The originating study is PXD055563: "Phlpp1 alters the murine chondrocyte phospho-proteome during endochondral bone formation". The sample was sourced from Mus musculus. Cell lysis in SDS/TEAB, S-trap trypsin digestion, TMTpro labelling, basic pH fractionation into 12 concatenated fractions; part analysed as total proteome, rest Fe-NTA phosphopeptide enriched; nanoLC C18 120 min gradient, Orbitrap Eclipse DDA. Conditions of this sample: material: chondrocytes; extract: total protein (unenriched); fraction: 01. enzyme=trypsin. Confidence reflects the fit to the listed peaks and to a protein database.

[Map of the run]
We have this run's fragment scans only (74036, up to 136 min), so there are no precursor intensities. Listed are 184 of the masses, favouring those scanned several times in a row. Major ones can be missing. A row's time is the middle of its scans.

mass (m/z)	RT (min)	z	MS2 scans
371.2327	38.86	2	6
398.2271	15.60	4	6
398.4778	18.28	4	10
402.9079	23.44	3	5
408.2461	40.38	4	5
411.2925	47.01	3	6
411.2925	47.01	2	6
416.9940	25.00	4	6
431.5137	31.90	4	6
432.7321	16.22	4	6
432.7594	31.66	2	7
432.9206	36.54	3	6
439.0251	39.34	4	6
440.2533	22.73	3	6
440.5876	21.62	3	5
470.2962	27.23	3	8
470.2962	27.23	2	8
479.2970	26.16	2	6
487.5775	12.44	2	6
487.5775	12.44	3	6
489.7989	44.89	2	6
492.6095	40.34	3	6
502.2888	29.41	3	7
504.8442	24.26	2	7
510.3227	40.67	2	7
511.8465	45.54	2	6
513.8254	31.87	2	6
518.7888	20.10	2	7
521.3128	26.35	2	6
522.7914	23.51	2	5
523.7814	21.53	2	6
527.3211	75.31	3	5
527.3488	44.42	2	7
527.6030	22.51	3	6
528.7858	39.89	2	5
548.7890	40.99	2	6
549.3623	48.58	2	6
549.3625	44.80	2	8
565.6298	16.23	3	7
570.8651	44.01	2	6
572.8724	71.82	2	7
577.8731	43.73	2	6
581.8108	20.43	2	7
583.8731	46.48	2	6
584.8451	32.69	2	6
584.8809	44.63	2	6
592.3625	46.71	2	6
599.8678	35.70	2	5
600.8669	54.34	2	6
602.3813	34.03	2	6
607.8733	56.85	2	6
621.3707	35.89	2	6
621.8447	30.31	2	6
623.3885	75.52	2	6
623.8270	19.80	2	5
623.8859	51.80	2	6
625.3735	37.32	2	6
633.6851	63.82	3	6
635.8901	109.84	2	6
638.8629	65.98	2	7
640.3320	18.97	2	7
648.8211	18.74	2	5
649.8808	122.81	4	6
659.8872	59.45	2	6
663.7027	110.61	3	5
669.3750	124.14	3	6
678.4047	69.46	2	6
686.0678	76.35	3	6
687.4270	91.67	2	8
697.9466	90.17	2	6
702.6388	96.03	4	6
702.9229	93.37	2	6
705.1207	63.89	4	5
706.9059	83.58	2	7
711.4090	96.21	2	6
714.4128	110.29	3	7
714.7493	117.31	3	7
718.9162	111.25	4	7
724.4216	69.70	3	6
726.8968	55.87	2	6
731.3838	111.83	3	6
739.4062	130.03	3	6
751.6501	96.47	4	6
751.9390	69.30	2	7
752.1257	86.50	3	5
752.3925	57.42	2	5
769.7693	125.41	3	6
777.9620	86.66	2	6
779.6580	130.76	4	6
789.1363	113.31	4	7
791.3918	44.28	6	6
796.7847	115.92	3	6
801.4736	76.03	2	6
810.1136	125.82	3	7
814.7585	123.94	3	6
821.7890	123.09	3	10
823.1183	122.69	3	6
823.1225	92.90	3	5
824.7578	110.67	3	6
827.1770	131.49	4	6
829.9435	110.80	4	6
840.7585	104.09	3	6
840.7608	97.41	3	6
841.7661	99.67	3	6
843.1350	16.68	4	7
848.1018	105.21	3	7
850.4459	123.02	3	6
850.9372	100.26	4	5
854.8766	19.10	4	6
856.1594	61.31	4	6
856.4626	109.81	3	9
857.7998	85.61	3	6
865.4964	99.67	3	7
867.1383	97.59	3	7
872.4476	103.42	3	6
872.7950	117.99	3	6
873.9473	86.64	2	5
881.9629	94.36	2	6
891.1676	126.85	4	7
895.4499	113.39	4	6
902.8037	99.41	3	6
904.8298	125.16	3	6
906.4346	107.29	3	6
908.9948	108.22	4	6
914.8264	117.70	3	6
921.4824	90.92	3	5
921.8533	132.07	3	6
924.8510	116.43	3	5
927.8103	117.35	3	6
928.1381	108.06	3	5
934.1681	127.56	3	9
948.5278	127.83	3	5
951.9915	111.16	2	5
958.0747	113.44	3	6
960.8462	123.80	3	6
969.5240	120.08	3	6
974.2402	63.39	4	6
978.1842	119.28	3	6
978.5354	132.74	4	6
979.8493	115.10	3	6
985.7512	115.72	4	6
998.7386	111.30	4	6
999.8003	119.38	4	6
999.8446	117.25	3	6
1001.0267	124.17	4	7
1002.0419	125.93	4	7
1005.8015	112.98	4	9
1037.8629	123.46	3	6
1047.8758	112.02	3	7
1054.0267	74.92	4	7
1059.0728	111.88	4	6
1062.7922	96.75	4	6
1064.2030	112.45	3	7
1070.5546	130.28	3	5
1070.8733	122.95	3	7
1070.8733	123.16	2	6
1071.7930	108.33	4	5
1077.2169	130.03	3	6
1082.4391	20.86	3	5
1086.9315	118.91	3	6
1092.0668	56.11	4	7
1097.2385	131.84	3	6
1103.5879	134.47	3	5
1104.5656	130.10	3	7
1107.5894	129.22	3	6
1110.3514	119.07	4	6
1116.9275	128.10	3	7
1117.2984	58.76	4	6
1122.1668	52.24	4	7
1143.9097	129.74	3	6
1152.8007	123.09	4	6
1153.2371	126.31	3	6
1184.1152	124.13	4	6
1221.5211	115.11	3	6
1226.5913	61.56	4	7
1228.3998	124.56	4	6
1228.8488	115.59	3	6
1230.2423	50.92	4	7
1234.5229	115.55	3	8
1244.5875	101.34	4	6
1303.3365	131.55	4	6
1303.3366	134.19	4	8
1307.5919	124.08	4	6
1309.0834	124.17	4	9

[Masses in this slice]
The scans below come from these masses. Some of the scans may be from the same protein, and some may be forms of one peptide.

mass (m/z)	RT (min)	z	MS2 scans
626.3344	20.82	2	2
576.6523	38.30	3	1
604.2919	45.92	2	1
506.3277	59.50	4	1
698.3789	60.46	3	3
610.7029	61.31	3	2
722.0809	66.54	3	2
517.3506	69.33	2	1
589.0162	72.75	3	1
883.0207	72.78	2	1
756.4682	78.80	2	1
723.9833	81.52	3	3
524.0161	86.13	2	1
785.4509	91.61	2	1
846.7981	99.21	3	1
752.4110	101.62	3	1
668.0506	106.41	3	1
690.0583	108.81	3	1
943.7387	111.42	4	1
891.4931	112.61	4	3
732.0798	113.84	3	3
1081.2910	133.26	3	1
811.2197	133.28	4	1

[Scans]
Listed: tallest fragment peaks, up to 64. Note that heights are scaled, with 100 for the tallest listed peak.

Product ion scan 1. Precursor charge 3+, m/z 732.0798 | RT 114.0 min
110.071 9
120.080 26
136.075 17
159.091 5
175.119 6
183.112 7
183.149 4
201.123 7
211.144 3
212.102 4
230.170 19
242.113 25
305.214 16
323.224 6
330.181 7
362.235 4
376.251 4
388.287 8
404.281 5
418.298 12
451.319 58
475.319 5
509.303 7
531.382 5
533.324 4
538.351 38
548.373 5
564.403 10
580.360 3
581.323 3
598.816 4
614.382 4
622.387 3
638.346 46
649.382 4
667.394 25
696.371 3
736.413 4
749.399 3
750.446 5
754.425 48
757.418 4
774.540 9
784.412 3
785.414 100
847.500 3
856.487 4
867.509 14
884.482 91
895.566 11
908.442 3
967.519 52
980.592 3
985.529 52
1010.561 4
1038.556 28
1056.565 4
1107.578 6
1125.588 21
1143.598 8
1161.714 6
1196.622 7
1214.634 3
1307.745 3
Peptide matches:
1. [TMTpro]-GFEFVTASALISESK[TMTpro], probability 99%
Protein: Protein SON (Son, Q9QX47)
Identified fragments: y1 451.319; y2 538.351; y3 667.394; y4 754.425; y5 867.509; y6 980.592; b1 362.235; b2 509.303; b3 638.346; b4 785.414; b5 884.482; b6 985.529; b7 1056.565; b8 1143.598; b9 1214.634; y3-H2O 649.382; y4-H2O 736.413; b6-H2O 967.519; b7-H2O 1038.556; b8-H2O 1125.588; b9-H2O 1196.622; a4 757.418; a5 856.487; int. VT-H2O 183.112; int. VT 201.123; imm. F 120.080; cleaved tag 305.214

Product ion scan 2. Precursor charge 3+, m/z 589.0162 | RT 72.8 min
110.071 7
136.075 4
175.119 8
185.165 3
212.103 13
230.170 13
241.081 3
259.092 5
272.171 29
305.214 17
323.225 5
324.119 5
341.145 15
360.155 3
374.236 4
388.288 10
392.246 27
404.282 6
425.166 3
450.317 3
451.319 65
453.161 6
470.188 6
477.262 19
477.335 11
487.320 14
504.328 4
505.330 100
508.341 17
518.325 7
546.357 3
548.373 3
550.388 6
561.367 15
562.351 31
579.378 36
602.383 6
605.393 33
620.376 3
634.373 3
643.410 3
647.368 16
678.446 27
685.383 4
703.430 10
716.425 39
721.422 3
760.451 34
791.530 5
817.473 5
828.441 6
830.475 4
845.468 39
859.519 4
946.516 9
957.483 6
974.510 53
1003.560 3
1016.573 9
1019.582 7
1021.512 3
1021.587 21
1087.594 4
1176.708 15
Peptide matches:
1. [TMTpro]-SLPNEEIVQK[TMTpro], probability 99%
Protein: Protein SON (Son, Q9QX47)
Identified fragments: y1 451.319; y2 579.378; y3 678.446; y4 791.530; b1 392.246; b2 505.330; b3 602.383; b4 716.425; b5 845.468; b6 974.510; b7 1087.594; y2-H2O 561.367; y2-NH3 562.351; b2-H2O 487.320; b5-NH3 828.441; b6-NH3 957.483; a2 477.335; a5 817.473; a6 946.516; int. PN 212.103; int. EE-H2O 241.081; int. EE 259.092; int. PNE 341.145; int. PNEE 470.188; cleaved tag 305.214

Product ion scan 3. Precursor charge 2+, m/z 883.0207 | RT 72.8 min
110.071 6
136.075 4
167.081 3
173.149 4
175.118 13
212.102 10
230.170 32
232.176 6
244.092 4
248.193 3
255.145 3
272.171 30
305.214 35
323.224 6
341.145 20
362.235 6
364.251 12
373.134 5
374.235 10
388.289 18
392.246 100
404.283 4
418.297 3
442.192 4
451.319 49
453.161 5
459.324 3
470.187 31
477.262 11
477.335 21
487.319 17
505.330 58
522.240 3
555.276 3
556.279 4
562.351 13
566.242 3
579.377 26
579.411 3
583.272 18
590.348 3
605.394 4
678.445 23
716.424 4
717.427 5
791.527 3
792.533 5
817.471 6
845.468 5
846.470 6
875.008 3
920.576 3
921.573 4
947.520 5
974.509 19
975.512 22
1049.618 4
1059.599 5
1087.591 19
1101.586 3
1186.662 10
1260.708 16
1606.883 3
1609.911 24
Same neutral mass as scan 2, in a different charge state and at about the same time. The peaks in common include that scan's b4, b5, b6, b7, y1, y2, y3 and y4.
Peptide matches:
1. [TMTpro]-SLPNEEIVQK[TMTpro], probability 99%
Protein: Protein SON (Son, Q9QX47)
Identified fragments: y1 451.319; y2 579.377; y3 678.445; y4 791.527; y5 920.576; y6 1049.618; y8 1260.708; b1 392.246; b2 505.330; b4 716.424; b5 845.468; b6 974.509; b7 1087.591; b8 1186.662; y2-NH3 562.351; b2-H2O 487.319; a1 364.251; a2 477.335; a5 817.471; a7 1059.599; int. PN 212.102; int. NE 244.092; int. PNE 341.145; int. NEE 373.134; int. PNEE 470.187; int. PNEEI 583.272; cleaved tag 305.214; b6 M+1 975.512

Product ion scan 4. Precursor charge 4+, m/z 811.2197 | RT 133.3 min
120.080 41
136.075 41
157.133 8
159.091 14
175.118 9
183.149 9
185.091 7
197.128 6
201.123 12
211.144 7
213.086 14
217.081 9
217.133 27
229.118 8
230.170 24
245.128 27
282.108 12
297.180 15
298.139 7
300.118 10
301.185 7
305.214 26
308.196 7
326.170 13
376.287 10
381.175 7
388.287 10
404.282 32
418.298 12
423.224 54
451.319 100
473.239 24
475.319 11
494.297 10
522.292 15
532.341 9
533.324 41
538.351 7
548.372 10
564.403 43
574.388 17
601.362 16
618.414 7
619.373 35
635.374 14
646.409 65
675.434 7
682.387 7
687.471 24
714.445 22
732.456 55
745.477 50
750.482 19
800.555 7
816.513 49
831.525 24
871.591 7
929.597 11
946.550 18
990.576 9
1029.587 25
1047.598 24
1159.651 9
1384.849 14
Peptide matches:
1. [TMTpro]-VQSLVDTILADPDSVPPIDVLWIK[TMTpro], probability 90%
Protein: Sulfiredoxin-1 (Srxn1, Q9D975)
Identified fragments: y1 451.319; y2 564.403; y3 750.482; y9 1384.849; b1 404.282; b2 532.341; b3 619.373; b4 732.456; b5 831.525; b6 946.550; b7 1047.598; b3-H2O 601.362; b4-H2O 714.445; b7-H2O 1029.587; a1 376.287; int. PDS-H2O 282.108; int. PDS 300.118; int. PPI 308.196; int. PID 326.170; int. PPID 423.224; int. PPIDV 522.292; int. PPIDVL 635.374; imm. W 159.091; cleaved tag 305.214

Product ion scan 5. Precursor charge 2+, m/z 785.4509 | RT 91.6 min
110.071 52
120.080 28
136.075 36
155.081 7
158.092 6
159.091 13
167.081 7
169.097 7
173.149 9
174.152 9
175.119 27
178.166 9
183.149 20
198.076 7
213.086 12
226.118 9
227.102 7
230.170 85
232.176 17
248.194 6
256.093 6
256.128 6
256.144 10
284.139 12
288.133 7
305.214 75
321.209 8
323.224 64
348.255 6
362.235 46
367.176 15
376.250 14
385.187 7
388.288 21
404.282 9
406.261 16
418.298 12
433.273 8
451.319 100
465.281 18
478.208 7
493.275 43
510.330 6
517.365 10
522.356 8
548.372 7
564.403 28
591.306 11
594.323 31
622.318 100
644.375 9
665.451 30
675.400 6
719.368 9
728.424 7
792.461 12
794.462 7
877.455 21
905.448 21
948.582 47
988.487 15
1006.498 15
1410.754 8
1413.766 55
Peptide matches:
1. [TMTpro]-GMEPWTLK[TMTpro], probability 99%
Protein: Electron transfer flavoprotein-ubiquinone oxidoreductase, mitochondrial (Etfdh, Q921G7)
Identified fragments: y1 451.319; y2 564.403; y3 665.451; y5 948.582; b1 362.235; b2 493.275; b3 622.318; b4 719.368; b5 905.448; b6 1006.498; b6-H2O 988.487; a2 465.281; a3 594.323; a5 877.455; int. PWT-H2O 367.176; int. PWT 385.187; imm. W 159.091; cleaved tag 305.214

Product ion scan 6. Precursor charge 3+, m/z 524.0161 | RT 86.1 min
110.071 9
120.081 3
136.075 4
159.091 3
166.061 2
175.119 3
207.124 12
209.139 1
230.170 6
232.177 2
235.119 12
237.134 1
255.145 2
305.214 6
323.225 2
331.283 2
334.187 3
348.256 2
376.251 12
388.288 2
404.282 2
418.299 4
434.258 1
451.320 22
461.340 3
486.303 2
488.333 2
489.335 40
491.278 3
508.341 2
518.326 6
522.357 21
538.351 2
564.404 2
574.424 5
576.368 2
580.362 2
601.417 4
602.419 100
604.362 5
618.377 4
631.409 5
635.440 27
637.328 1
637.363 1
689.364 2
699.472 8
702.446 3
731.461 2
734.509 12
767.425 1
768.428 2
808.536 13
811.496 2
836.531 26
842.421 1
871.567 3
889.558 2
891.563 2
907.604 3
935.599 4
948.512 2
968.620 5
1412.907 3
Peptide matches:
1. [TMTpro]-IIPAHVIAK[TMTpro], probability 70%
2. [TMTpro]-IIAPHVIAK[TMTpro], probability 30%
The peaks leave doubt about the order of one residue pair.
Protein: SH3 domain-containing YSC84-like protein 1 (Sh3yl1, O08641), if the peptide is right
Identified fragments under the best match: y1 451.320; y2 522.357; y3 635.440; y4 734.509; y5 871.567; b1 418.299; b4 699.472; b5 836.531; b6 935.599; a5 808.536; a6 907.604; imm. H 110.071; cleaved tag 305.214

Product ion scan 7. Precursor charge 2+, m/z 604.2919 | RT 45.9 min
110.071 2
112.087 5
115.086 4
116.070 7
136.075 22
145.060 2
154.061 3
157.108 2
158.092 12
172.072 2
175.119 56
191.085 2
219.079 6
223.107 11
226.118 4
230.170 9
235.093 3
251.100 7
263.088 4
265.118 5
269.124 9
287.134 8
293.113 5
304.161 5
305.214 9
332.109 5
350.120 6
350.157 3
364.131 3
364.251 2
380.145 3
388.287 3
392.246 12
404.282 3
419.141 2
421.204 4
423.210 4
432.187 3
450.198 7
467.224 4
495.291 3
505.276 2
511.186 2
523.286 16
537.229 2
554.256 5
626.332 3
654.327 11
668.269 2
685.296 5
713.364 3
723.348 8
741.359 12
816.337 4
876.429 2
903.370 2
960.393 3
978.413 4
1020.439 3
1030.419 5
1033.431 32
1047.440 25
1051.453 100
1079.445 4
Peptide matches:
1. [TMTpro]-SMMSYER, probability 99%
Protein: Protein SON (Son, Q9QX47)
Identified fragments: y1 175.119; y2 304.161; y3 467.224; y4 554.256; y5 685.296; y6 816.337; b1 392.246; b2 523.286; b3 654.327; b4 741.359; y1-H2O 157.108; y1-NH3 158.092; y2-NH3 287.134; y3-NH3 450.198; y4-NH3 537.229; y5-NH3 668.269; b2-H2O 505.276; b4-H2O 723.348; a1 364.251; a2 495.291; a3 626.332; a4 713.364; int. MMS-H2O 332.109; int. MMS 350.120; int. SYE 380.145; int. MSYE 511.186; imm. R-NH3 112.087; imm. Y 136.075; cleaved tag 305.214

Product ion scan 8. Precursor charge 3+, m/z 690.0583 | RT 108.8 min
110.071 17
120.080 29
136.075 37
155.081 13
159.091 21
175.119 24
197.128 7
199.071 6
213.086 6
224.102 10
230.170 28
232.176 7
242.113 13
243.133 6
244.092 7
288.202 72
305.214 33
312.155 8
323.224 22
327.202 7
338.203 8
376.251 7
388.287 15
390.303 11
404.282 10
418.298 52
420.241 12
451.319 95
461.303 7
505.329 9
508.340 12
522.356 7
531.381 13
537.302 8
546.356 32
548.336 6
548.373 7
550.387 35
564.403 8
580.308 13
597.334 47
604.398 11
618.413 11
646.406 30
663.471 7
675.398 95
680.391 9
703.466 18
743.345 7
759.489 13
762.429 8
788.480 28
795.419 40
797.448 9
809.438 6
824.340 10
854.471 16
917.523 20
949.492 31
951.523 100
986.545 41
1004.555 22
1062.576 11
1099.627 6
Peptide matches:
1. [TMTpro]-IQELESLPGSLPPDLR, probability 99%
Protein: SWI/SNF-related matrix-associated actin-dependent regulator of chromatin subfamily A member 2 (Smarca2, Q6DIC0)
Identified fragments: y1 175.119; y2 288.202; y5 597.334; y7 797.448; y8 854.471; y9 951.523; b1 418.298; b2 546.356; b3 675.398; b4 788.480; b5 917.523; b6 1004.555; y5-NH3 580.308; b6-H2O 986.545; b7-H2O 1099.627; a1 390.303; int. PG 155.081; int. PD 213.086; int. PGS-H2O 224.102; int. PGS 242.113; int. EL 243.133; cleaved tag 305.214

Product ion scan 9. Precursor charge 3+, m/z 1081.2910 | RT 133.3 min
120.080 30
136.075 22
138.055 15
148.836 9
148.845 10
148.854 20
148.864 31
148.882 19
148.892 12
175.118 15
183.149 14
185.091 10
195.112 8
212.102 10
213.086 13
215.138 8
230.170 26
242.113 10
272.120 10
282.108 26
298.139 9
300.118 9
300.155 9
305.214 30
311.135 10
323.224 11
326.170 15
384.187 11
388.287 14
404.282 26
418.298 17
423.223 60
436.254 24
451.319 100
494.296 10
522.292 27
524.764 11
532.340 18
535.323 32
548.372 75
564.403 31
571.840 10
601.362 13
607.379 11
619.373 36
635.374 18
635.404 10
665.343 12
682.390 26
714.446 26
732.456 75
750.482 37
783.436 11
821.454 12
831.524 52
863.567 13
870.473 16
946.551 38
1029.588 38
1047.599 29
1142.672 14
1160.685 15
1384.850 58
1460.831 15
The same neutral mass as scan 4, at another charge and at about the same time. Shared peaks include scan 4's b4, b5, b6, b7, y1, y2, y3 and y9.
Peptide matches:
1. [TMTpro]-VQSLVDTILADPDSVPPIDVLWIK[TMTpro], probability 99%
Protein: Sulfiredoxin-1 (Srxn1, Q9D975)
Identified fragments: y1 451.319; y2 564.403; y3 750.482; y4 863.567; y9 1384.850; b1 404.282; b2 532.340; b3 619.373; b4 732.456; b5 831.524; b6 946.551; b7 1047.599; b8 1160.685; b3-H2O 601.362; b4-H2O 714.446; b7-H2O 1029.588; b8-H2O 1142.672; int. DP-CO 185.091; int. PP 195.112; int. DP 213.086; int. TI 215.138; int. PDS-H2O 282.108; int. PDS 300.118; int. LAD 300.155; int. PID 326.170; int. PPID 423.223; int. PPIDV 522.292; int. PPIDVL 635.374; cleaved tag 305.214

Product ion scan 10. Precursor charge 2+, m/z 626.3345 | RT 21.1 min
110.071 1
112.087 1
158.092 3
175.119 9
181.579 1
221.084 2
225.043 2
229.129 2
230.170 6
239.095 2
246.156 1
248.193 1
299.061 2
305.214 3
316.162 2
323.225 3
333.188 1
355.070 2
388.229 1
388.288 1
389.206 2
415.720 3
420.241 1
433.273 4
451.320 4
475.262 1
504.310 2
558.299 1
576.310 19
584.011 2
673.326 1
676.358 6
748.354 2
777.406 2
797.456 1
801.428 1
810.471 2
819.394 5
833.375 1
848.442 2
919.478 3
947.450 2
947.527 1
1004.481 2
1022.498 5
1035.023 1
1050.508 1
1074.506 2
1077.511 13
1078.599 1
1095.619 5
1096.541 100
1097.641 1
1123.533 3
Peptide matches:
1. [TMTpro]-QAGDTAASAR, probability 99%
Protein: Protein SON (Son, Q9QX47)
Identified fragments: y1 175.119; y2 246.156; y3 333.188; y5 475.262; y6 576.310; y8 748.354; y9 819.394; b1 433.273; b2 504.310; b4 676.358; b5 777.406; b6 848.442; b7 919.478; y1-NH3 158.092; y2-NH3 229.129; y3-NH3 316.162; y6-H2O 558.299; y7-H2O 673.326; imm. R-NH3 112.087; cleaved tag 305.214

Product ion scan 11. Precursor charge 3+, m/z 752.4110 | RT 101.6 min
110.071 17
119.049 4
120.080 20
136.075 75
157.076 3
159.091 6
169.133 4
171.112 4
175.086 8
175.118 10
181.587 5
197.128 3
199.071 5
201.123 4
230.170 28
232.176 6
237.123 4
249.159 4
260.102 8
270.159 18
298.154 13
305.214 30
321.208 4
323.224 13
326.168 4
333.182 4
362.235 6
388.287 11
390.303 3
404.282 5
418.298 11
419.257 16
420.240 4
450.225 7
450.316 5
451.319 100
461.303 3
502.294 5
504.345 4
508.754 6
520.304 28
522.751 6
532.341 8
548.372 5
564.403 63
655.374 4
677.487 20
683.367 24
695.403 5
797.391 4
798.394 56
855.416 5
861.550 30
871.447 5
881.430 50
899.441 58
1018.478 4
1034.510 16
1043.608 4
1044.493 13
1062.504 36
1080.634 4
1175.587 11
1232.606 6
Peptide matches:
1. [TMTpro]-GGTYDTYIGSGW[Oxidation]LIK[TMTpro], probability 70%
Protein: Peptidyl-prolyl cis-trans isomerase FKBP10 (Fkbp10, Q61576), if the peptide is right
Identified fragments: y1 451.319; y2 564.403; y3 677.487; y7 1080.634; b1 362.235; b2 419.257; b3 520.304; b4 683.367; b5 798.394; b6 899.441; b7 1062.504; b8 1175.587; b9 1232.606; y4-H2O 861.550; b3-H2O 502.294; b6-H2O 881.430; b7-H2O 1044.493; a4 655.374; a6 871.447; a7 1034.510; int. IG 171.112; int. GW[Oxidation] 260.102; imm. Y 136.075; imm. W 159.091; cleaved tag 305.214

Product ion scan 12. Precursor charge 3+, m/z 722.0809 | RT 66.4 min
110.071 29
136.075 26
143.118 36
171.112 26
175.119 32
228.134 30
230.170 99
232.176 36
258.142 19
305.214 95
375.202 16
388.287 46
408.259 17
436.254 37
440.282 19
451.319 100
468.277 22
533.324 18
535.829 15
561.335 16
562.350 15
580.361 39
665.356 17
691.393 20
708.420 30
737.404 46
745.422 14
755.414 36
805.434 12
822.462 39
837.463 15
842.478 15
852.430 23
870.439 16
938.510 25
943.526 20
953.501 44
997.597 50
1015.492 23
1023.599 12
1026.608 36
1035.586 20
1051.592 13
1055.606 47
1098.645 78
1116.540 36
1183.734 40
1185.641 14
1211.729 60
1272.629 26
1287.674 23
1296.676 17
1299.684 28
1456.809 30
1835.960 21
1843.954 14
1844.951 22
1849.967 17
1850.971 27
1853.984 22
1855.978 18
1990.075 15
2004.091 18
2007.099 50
Peptide matches:
1. [TMTpro]-MK[TMTpro]ETIMNQEK[TMTpro], probability 99%
Protein: Transcription factor BTF3 (Btf3, Q64152)
Identified fragments: y1 451.319; y2 580.361; y3 708.420; y4 822.462; y5 953.501; y8 1296.676; b1 436.254; b3 997.597; b4 1098.645; b5 1211.729; b7 1456.809; y2-H2O 562.350; y3-NH3 691.393; y4-NH3 805.434; a1 408.259; a5 1183.734; cleaved tag 305.214

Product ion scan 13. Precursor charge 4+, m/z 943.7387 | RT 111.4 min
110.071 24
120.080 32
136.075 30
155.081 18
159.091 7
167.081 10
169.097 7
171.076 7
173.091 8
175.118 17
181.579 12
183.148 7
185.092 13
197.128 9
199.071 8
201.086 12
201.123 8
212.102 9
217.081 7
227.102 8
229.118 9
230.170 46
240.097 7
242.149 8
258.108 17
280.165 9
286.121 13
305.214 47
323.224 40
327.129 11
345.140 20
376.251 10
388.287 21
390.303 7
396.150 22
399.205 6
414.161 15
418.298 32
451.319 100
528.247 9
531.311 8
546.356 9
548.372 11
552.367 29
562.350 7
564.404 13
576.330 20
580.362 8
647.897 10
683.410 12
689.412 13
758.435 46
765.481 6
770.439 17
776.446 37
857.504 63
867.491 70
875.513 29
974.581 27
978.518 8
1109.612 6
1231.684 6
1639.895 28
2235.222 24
Peptide matches:
1. [TMTpro]-AAELSVVSTSVISEQSEQPMPGMLEPSMTK[TMTpro], probability 90%
Protein: Protein SON (Son, Q9QX47)
Identified fragments: y1 451.319; y2 552.367; y3 683.410; y4 770.439; y5 867.491; y7 1109.612; b1 376.251; b3 576.330; b4 689.412; b5 776.446; b6 875.513; b7 974.581; y6-H2O 978.518; b5-H2O 758.435; b6-H2O 857.504; b10-H2O 1231.684; int. PG 155.081; int. PS-H2O 167.081; int. AE-CO 173.091; int. PS 185.092; int. SE-H2O 199.071; int. AE 201.086; int. LS 201.123; int. SE 217.081; int. EP 227.102; int. EQ-H2O 240.097; int. EQ 258.108; int. MPG 286.121; int. SEQ-H2O 327.129; int. SEQ 345.140; int. PGML 399.205; int. PGMLE 528.247; cleaved tag 305.214

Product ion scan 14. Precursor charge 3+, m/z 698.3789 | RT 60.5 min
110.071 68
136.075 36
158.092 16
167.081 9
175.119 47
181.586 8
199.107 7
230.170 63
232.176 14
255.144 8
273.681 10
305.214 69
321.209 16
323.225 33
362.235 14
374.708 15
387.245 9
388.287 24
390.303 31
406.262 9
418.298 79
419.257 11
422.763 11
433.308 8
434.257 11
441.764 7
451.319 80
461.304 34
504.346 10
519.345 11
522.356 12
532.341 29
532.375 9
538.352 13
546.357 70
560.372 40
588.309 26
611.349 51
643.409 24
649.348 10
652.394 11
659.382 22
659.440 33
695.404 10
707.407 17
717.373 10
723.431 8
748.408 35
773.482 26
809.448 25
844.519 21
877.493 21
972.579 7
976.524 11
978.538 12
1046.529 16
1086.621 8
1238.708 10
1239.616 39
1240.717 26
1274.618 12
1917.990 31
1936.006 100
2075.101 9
Peptide matches:
1. [TMTpro]-LQINAQNC[Carbamidomethyl]VHC[Carbamidomethyl]K[TMTpro], probability 99%
Protein: Electron transfer flavoprotein-ubiquinone oxidoreductase, mitochondrial (Etfdh, Q921G7)
Identified fragments: y1 451.319; y2 611.349; y3 748.408; y3(2+) 374.708; b1 418.298; b2 546.357; b3 659.440; b4 773.482; b5 844.519; b6 972.579; b7 1086.621; y1-H2O 433.308; a1 390.303; imm. H 110.071; cleaved tag 305.214

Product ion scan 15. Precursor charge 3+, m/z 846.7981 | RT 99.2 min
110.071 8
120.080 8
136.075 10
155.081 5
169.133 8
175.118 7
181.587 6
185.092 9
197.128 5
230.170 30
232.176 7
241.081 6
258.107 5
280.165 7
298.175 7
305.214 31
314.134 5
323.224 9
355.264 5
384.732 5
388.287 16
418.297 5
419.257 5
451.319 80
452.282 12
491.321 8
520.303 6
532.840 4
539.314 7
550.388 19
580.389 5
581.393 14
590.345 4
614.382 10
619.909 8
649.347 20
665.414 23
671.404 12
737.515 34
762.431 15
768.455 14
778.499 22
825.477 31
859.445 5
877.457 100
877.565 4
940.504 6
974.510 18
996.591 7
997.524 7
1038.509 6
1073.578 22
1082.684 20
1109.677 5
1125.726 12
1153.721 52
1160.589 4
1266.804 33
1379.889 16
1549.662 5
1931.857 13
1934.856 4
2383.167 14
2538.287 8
Peptide matches:
1. [TMTpro]-NTELDPVTTEEQVLDVK[TMTpro], probability 99%
Protein: Mitofusin-2 (Mfn2, Q80U63)
Identified fragments: y1 451.319; y2 550.388; y3 665.414; y4 778.499; y5 877.565; b1 419.257; b2 520.303; b3 649.347; b4 762.431; b5 877.457; b6 974.510; b7 1073.578; b5-H2O 859.445; int. PVT-H2O 280.165; int. PVT 298.175; cleaved tag 305.214

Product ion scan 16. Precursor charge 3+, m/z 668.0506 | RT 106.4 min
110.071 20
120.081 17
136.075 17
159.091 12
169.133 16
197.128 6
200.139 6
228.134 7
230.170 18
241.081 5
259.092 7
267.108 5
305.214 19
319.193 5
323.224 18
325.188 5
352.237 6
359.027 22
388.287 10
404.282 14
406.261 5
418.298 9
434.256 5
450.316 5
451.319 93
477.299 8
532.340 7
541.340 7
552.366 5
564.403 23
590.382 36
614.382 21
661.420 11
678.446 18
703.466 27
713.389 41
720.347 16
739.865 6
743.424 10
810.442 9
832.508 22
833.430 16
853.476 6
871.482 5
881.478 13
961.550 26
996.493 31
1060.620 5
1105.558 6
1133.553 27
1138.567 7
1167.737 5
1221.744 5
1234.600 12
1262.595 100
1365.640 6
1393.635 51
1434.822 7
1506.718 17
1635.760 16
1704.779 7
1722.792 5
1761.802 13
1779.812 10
Peptide matches:
1. [TMTpro]-TALIEEVAQEYK[TMTpro], probability 99%
Protein: Tripartite motif-containing protein 12A (Trim12a, Q99PQ1)
Identified fragments: y1 451.319; y2 614.382; y3 743.424; y4 871.482; b1 406.261; b2 477.299; b3 590.382; b4 703.466; b5 832.508; b6 961.550; b7 1060.620; y4-H2O 853.476; imm. Y 136.075; cleaved tag 305.214

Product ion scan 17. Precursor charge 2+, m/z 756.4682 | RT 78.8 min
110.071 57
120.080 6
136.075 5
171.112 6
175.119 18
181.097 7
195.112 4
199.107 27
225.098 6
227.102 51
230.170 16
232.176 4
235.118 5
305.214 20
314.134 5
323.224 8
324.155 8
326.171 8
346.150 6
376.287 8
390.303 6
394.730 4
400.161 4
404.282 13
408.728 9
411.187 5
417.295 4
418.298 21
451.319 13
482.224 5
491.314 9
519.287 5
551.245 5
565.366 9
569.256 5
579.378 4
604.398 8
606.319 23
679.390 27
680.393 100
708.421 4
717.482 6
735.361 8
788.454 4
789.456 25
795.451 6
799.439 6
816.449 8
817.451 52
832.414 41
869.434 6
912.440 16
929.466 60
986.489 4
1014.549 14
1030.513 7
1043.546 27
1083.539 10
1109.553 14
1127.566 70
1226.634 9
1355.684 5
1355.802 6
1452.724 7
Peptide matches:
1. [TMTpro]-VSLLSEQK[TMTpro], probability 90%
Protein: 5-cytosine rRNA methyltransferase NSUN4 (Nsun4, Q9CZ57)
Identified fragments: y1 451.319; y2 579.378; y3 708.421; y4 795.451; b1 404.282; b2 491.314; b3 604.398; b4 717.482; a1 376.287; cleaved tag 305.214
Probably co-isolated: [TMTpro]-LFDHPEVPTPPESASVSR, charge 3, m/z 757.06; its peaks: y1 175.119; y5 519.287; b2 565.366; y6 606.319; b3 680.393; y7 735.361; b4 817.451; y8 832.414; y9 929.466; y10 1030.513; b6 1043.546; y11 1127.566; y12 1226.634; y13 1355.684; y14 1452.724

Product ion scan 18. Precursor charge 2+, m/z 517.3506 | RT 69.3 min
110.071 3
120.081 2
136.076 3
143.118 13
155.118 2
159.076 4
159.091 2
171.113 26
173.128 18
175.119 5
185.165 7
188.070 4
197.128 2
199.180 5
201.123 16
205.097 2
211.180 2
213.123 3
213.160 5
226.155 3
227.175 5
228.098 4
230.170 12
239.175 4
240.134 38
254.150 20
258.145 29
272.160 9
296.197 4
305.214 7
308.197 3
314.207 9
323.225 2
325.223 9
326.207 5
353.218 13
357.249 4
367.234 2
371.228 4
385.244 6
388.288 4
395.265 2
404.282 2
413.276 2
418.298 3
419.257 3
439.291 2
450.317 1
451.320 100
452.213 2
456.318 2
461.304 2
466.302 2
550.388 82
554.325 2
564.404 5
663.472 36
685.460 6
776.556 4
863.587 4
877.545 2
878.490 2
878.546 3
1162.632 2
Peptide matches:
1. VASLLVK[TMTpro], probability 98%
Protein: Hypoxanthine-guanine phosphoribosyltransferase (Hprt1, P00493)
Identified fragments: y1 451.320; y2 550.388; y3 663.472; y4 776.556; y5 863.587; b2 171.113; b3 258.145; b4 371.228; b3-H2O 240.134; b4-H2O 353.218; b5-H2O 466.302; a2 143.118; int. AS 159.076; int. SL-CO 173.128; int. LV-CO 185.165; int. LL-CO 199.180; int. SL 201.123; int. LV 213.160; int. LL 227.175; int. ASL-H2O 254.150; int. ASL 272.160; int. SLL-H2O 296.197; int. SLL 314.207; int. ASLL 385.244; int. SLLV 413.276; cleaved tag 305.214

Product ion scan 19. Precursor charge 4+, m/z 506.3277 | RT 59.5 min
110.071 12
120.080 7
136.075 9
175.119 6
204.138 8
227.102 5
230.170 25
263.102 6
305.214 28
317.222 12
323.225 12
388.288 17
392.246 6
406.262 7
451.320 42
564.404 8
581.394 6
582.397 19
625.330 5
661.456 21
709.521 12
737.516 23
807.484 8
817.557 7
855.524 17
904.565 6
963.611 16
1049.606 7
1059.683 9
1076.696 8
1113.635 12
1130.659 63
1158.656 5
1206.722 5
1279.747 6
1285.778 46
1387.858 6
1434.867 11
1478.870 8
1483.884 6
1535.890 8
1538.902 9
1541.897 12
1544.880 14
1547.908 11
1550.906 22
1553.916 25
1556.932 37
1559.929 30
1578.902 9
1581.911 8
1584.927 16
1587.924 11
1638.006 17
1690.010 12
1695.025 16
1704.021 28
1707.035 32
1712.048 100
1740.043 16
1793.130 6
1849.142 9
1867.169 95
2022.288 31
Peptide matches:
1. [TMTpro]-K[TMTpro]PELERPIK[TMTpro], probability 99%
Protein: Large neutral amino acids transporter small subunit 1 (Slc7a5, Q9Z127)
Identified fragments: y1 451.320; y2 564.404; y3 661.456; y4 817.557; y6 1059.683; y8 1285.778; b1 737.516; b3 963.611; b4 1076.696; a1 709.521; parent 2022.288; cleaved tag 305.214

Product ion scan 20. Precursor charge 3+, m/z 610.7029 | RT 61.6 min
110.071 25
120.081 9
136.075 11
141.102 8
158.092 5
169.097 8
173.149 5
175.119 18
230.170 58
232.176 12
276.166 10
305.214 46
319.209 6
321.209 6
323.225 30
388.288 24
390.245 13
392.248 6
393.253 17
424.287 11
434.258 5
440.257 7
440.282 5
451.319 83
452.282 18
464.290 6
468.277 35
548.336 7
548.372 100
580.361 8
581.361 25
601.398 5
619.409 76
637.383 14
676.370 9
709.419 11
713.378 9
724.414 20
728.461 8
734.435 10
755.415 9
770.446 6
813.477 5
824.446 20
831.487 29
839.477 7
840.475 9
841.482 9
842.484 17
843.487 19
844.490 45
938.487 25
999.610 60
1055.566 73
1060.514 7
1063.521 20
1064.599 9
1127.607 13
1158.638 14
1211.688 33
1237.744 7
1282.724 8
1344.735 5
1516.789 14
Peptide matches:
1. [TMTpro]-FK[TMTpro]DPN[Deamidated]APK[TMTpro], probability 99%
Protein: High mobility group protein B1 (Hmgb1, P63158)
Identified fragments: y1 451.319; y2 548.372; y3 619.409; y4 734.435; y5 831.487; b1 452.282; b3 999.610; b5 1211.688; b6 1282.724; y3-H2O 601.398; a1 424.287; imm. F 120.081; cleaved tag 305.214

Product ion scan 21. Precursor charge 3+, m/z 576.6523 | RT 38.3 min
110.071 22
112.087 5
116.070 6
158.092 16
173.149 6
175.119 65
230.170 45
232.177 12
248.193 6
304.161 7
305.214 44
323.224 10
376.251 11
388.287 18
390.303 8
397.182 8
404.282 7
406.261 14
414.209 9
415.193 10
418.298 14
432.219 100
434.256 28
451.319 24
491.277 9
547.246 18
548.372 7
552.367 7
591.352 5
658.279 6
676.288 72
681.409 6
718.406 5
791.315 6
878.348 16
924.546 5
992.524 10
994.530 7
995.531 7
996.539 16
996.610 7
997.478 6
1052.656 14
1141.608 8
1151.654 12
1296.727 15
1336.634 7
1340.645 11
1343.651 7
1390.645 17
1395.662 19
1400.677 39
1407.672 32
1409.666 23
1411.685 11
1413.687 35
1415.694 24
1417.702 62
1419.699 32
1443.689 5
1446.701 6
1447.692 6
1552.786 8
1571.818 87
Peptide matches:
1. [TMTpro]-LK[TMTpro]SDEDQER, probability 99%
Protein: Peptidyl-prolyl cis-trans isomerase FKBP10 (Fkbp10, Q61576)
Identified fragments: y1 175.119; y2 304.161; y3 432.219; y4 547.246; y5 676.288; y6 791.315; y7 878.348; b1 418.298; b4 1052.656; b5(2+) 591.352; b6 1296.727; y1-NH3 158.092; y3-H2O 414.209; y3-NH3 415.193; y5-H2O 658.279; a1 390.303; imm. R-NH3 112.087; cleaved tag 305.214

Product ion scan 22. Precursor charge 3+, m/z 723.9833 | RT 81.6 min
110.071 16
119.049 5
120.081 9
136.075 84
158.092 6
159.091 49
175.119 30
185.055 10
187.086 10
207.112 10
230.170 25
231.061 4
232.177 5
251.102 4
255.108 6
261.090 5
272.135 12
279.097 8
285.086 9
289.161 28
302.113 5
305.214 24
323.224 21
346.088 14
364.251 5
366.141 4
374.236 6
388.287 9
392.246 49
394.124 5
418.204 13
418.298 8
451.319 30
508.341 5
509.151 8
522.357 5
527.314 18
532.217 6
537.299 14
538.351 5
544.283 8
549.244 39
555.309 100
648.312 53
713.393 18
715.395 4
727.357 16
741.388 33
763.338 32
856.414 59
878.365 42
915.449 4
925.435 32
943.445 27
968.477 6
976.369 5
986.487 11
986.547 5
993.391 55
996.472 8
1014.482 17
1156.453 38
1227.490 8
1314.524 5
Peptide matches:
1. [TMTpro]-SYWDSAYDDDVMENR, probability 99%
Protein: Sorting nexin-17 (Snx17, Q8BVL3)
Identified fragments: y1 175.119; y2 289.161; y3 418.204; y4 549.244; y5 648.312; y6 763.338; y7 878.365; y8 993.391; y9 1156.453; y10 1227.490; y11 1314.524; b1 392.246; b2 555.309; b3 741.388; b4 856.414; b5 943.445; b6 1014.482; y1-NH3 158.092; y2-NH3 272.135; y4-NH3 532.217; y8-NH3 976.369; b2-H2O 537.299; b5-H2O 925.435; b6-H2O 996.472; a1 364.251; a2 527.314; a3 713.393; a5 915.449; a6 986.487; int. DD 231.061; int. YD-CO 251.102; int. ME 261.090; int. YD 279.097; int. WD 302.113; int. DDD 346.088; int. YDD 394.124; int. YDDD 509.151; imm. Y 136.075; imm. W 159.091; cleaved tag 305.214

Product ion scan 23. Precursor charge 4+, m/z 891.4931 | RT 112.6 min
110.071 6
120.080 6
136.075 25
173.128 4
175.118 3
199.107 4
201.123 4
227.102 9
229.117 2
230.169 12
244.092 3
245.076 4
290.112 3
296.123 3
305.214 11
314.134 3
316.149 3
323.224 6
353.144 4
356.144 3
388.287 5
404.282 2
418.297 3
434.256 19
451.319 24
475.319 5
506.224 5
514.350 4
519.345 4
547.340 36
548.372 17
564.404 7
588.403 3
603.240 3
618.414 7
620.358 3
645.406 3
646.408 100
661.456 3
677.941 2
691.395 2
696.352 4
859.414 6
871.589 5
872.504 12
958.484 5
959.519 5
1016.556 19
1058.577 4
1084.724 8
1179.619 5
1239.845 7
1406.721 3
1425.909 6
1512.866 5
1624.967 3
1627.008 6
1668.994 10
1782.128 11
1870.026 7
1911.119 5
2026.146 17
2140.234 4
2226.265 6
Peptide matches:
1. [TMTpro]-EIVPESGYSASIDEINEADLVRPLLPK[TMTpro], probability 99%
Protein: Protein SON (Son, Q9QX47)
Identified fragments: y1 451.319; y2 548.372; y3 661.456; y5 871.589; y6(2+) 514.350; y8 1239.845; y9(2+) 677.941; y10 1425.909; y12 1668.994; y14 1911.119; y15 2026.146; y17 2226.265; b1 434.256; b2 547.340; b3 646.408; b5 872.504; b7 1016.556; b8 1179.619; b11-H2O 1406.721; a2 519.345; a3 618.414; int. SI-CO 173.128; int. PE-CO 199.107; int. SI 201.123; int. PE 227.102; int. ID 229.117; int. NE 244.092; int. DE 245.076; int. PES-H2O 296.123; int. PES 314.134; int. SID 316.149; imm. Y 136.075; cleaved tag 305.214

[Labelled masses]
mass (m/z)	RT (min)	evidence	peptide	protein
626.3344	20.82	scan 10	[TMTpro]-QAGDTAASAR	Son
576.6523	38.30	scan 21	[TMTpro]-LK[TMTpro]SDEDQER	Fkbp10
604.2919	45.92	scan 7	[TMTpro]-SMMSYER	Son
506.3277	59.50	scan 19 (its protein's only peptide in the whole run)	[TMTpro]-K[TMTpro]PELERPIK[TMTpro]	Slc7a5 (rests on one peptide)
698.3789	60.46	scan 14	[TMTpro]-LQINAQNC[Carbamidomethyl]VHC[Carbamidomethyl]K[TMTpro]	Etfdh
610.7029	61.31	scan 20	[TMTpro]-FK[TMTpro]DPN[Deamidated]APK[TMTpro]	Hmgb1
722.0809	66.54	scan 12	[TMTpro]-MK[TMTpro]ETIMNQEK[TMTpro]	Btf3
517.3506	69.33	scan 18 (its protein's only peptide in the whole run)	VASLLVK[TMTpro]	Hprt1 (rests on one peptide)
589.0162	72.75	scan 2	[TMTpro]-SLPNEEIVQK[TMTpro]	Son
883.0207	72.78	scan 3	[TMTpro]-SLPNEEIVQK[TMTpro]	Son
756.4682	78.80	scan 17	[TMTpro]-VSLLSEQK[TMTpro]	Nsun4
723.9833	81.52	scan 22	[TMTpro]-SYWDSAYDDDVMENR	Snx17
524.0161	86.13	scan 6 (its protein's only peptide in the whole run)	[TMTpro]-IIPAHVIAK[TMTpro] (uncertain)	Sh3yl1, if the peptide is right (rests on one peptide)
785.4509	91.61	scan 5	[TMTpro]-GMEPWTLK[TMTpro]	Etfdh
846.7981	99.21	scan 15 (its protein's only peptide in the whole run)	[TMTpro]-NTELDPVTTEEQVLDVK[TMTpro]	Mfn2 (rests on one peptide)
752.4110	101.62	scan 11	[TMTpro]-GGTYDTYIGSGW[Oxidation]LIK[TMTpro] (uncertain)	Fkbp10, if the peptide is right
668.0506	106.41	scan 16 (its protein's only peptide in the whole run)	[TMTpro]-TALIEEVAQEYK[TMTpro]	Trim12a (rests on one peptide)
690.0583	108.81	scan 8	[TMTpro]-IQELESLPGSLPPDLR	Smarca2
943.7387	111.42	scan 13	[TMTpro]-AAELSVVSTSVISEQSEQPMPGMLEPSMTK[TMTpro]	Son
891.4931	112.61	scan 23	[TMTpro]-EIVPESGYSASIDEINEADLVRPLLPK[TMTpro]	Son
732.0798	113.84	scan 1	[TMTpro]-GFEFVTASALISESK[TMTpro]	Son
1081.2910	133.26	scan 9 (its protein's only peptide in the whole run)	[TMTpro]-VQSLVDTILADPDSVPPIDVLWIK[TMTpro]	Srxn1 (rests on one peptide)
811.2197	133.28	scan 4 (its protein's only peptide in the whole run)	[TMTpro]-VQSLVDTILADPDSVPPIDVLWIK[TMTpro]	Srxn1 (rests on one peptide)

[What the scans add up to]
- Scans 1, 2, 3, 7, 10, 13 and 23: 6 peptides of Protein SON (Son, Q9QX47). These scans cover residues 45-64, 208-237, 1011-1017, 1638-1652 and 1739-1765 of its 2444 residues.
- Scans 5 and 14: 2 peptides of Electron transfer flavoprotein-ubiquinone oxidoreductase, mitochondrial (Etfdh, Q921G7). These scans cover residues 479-486 and 578-589 of its 616 residues.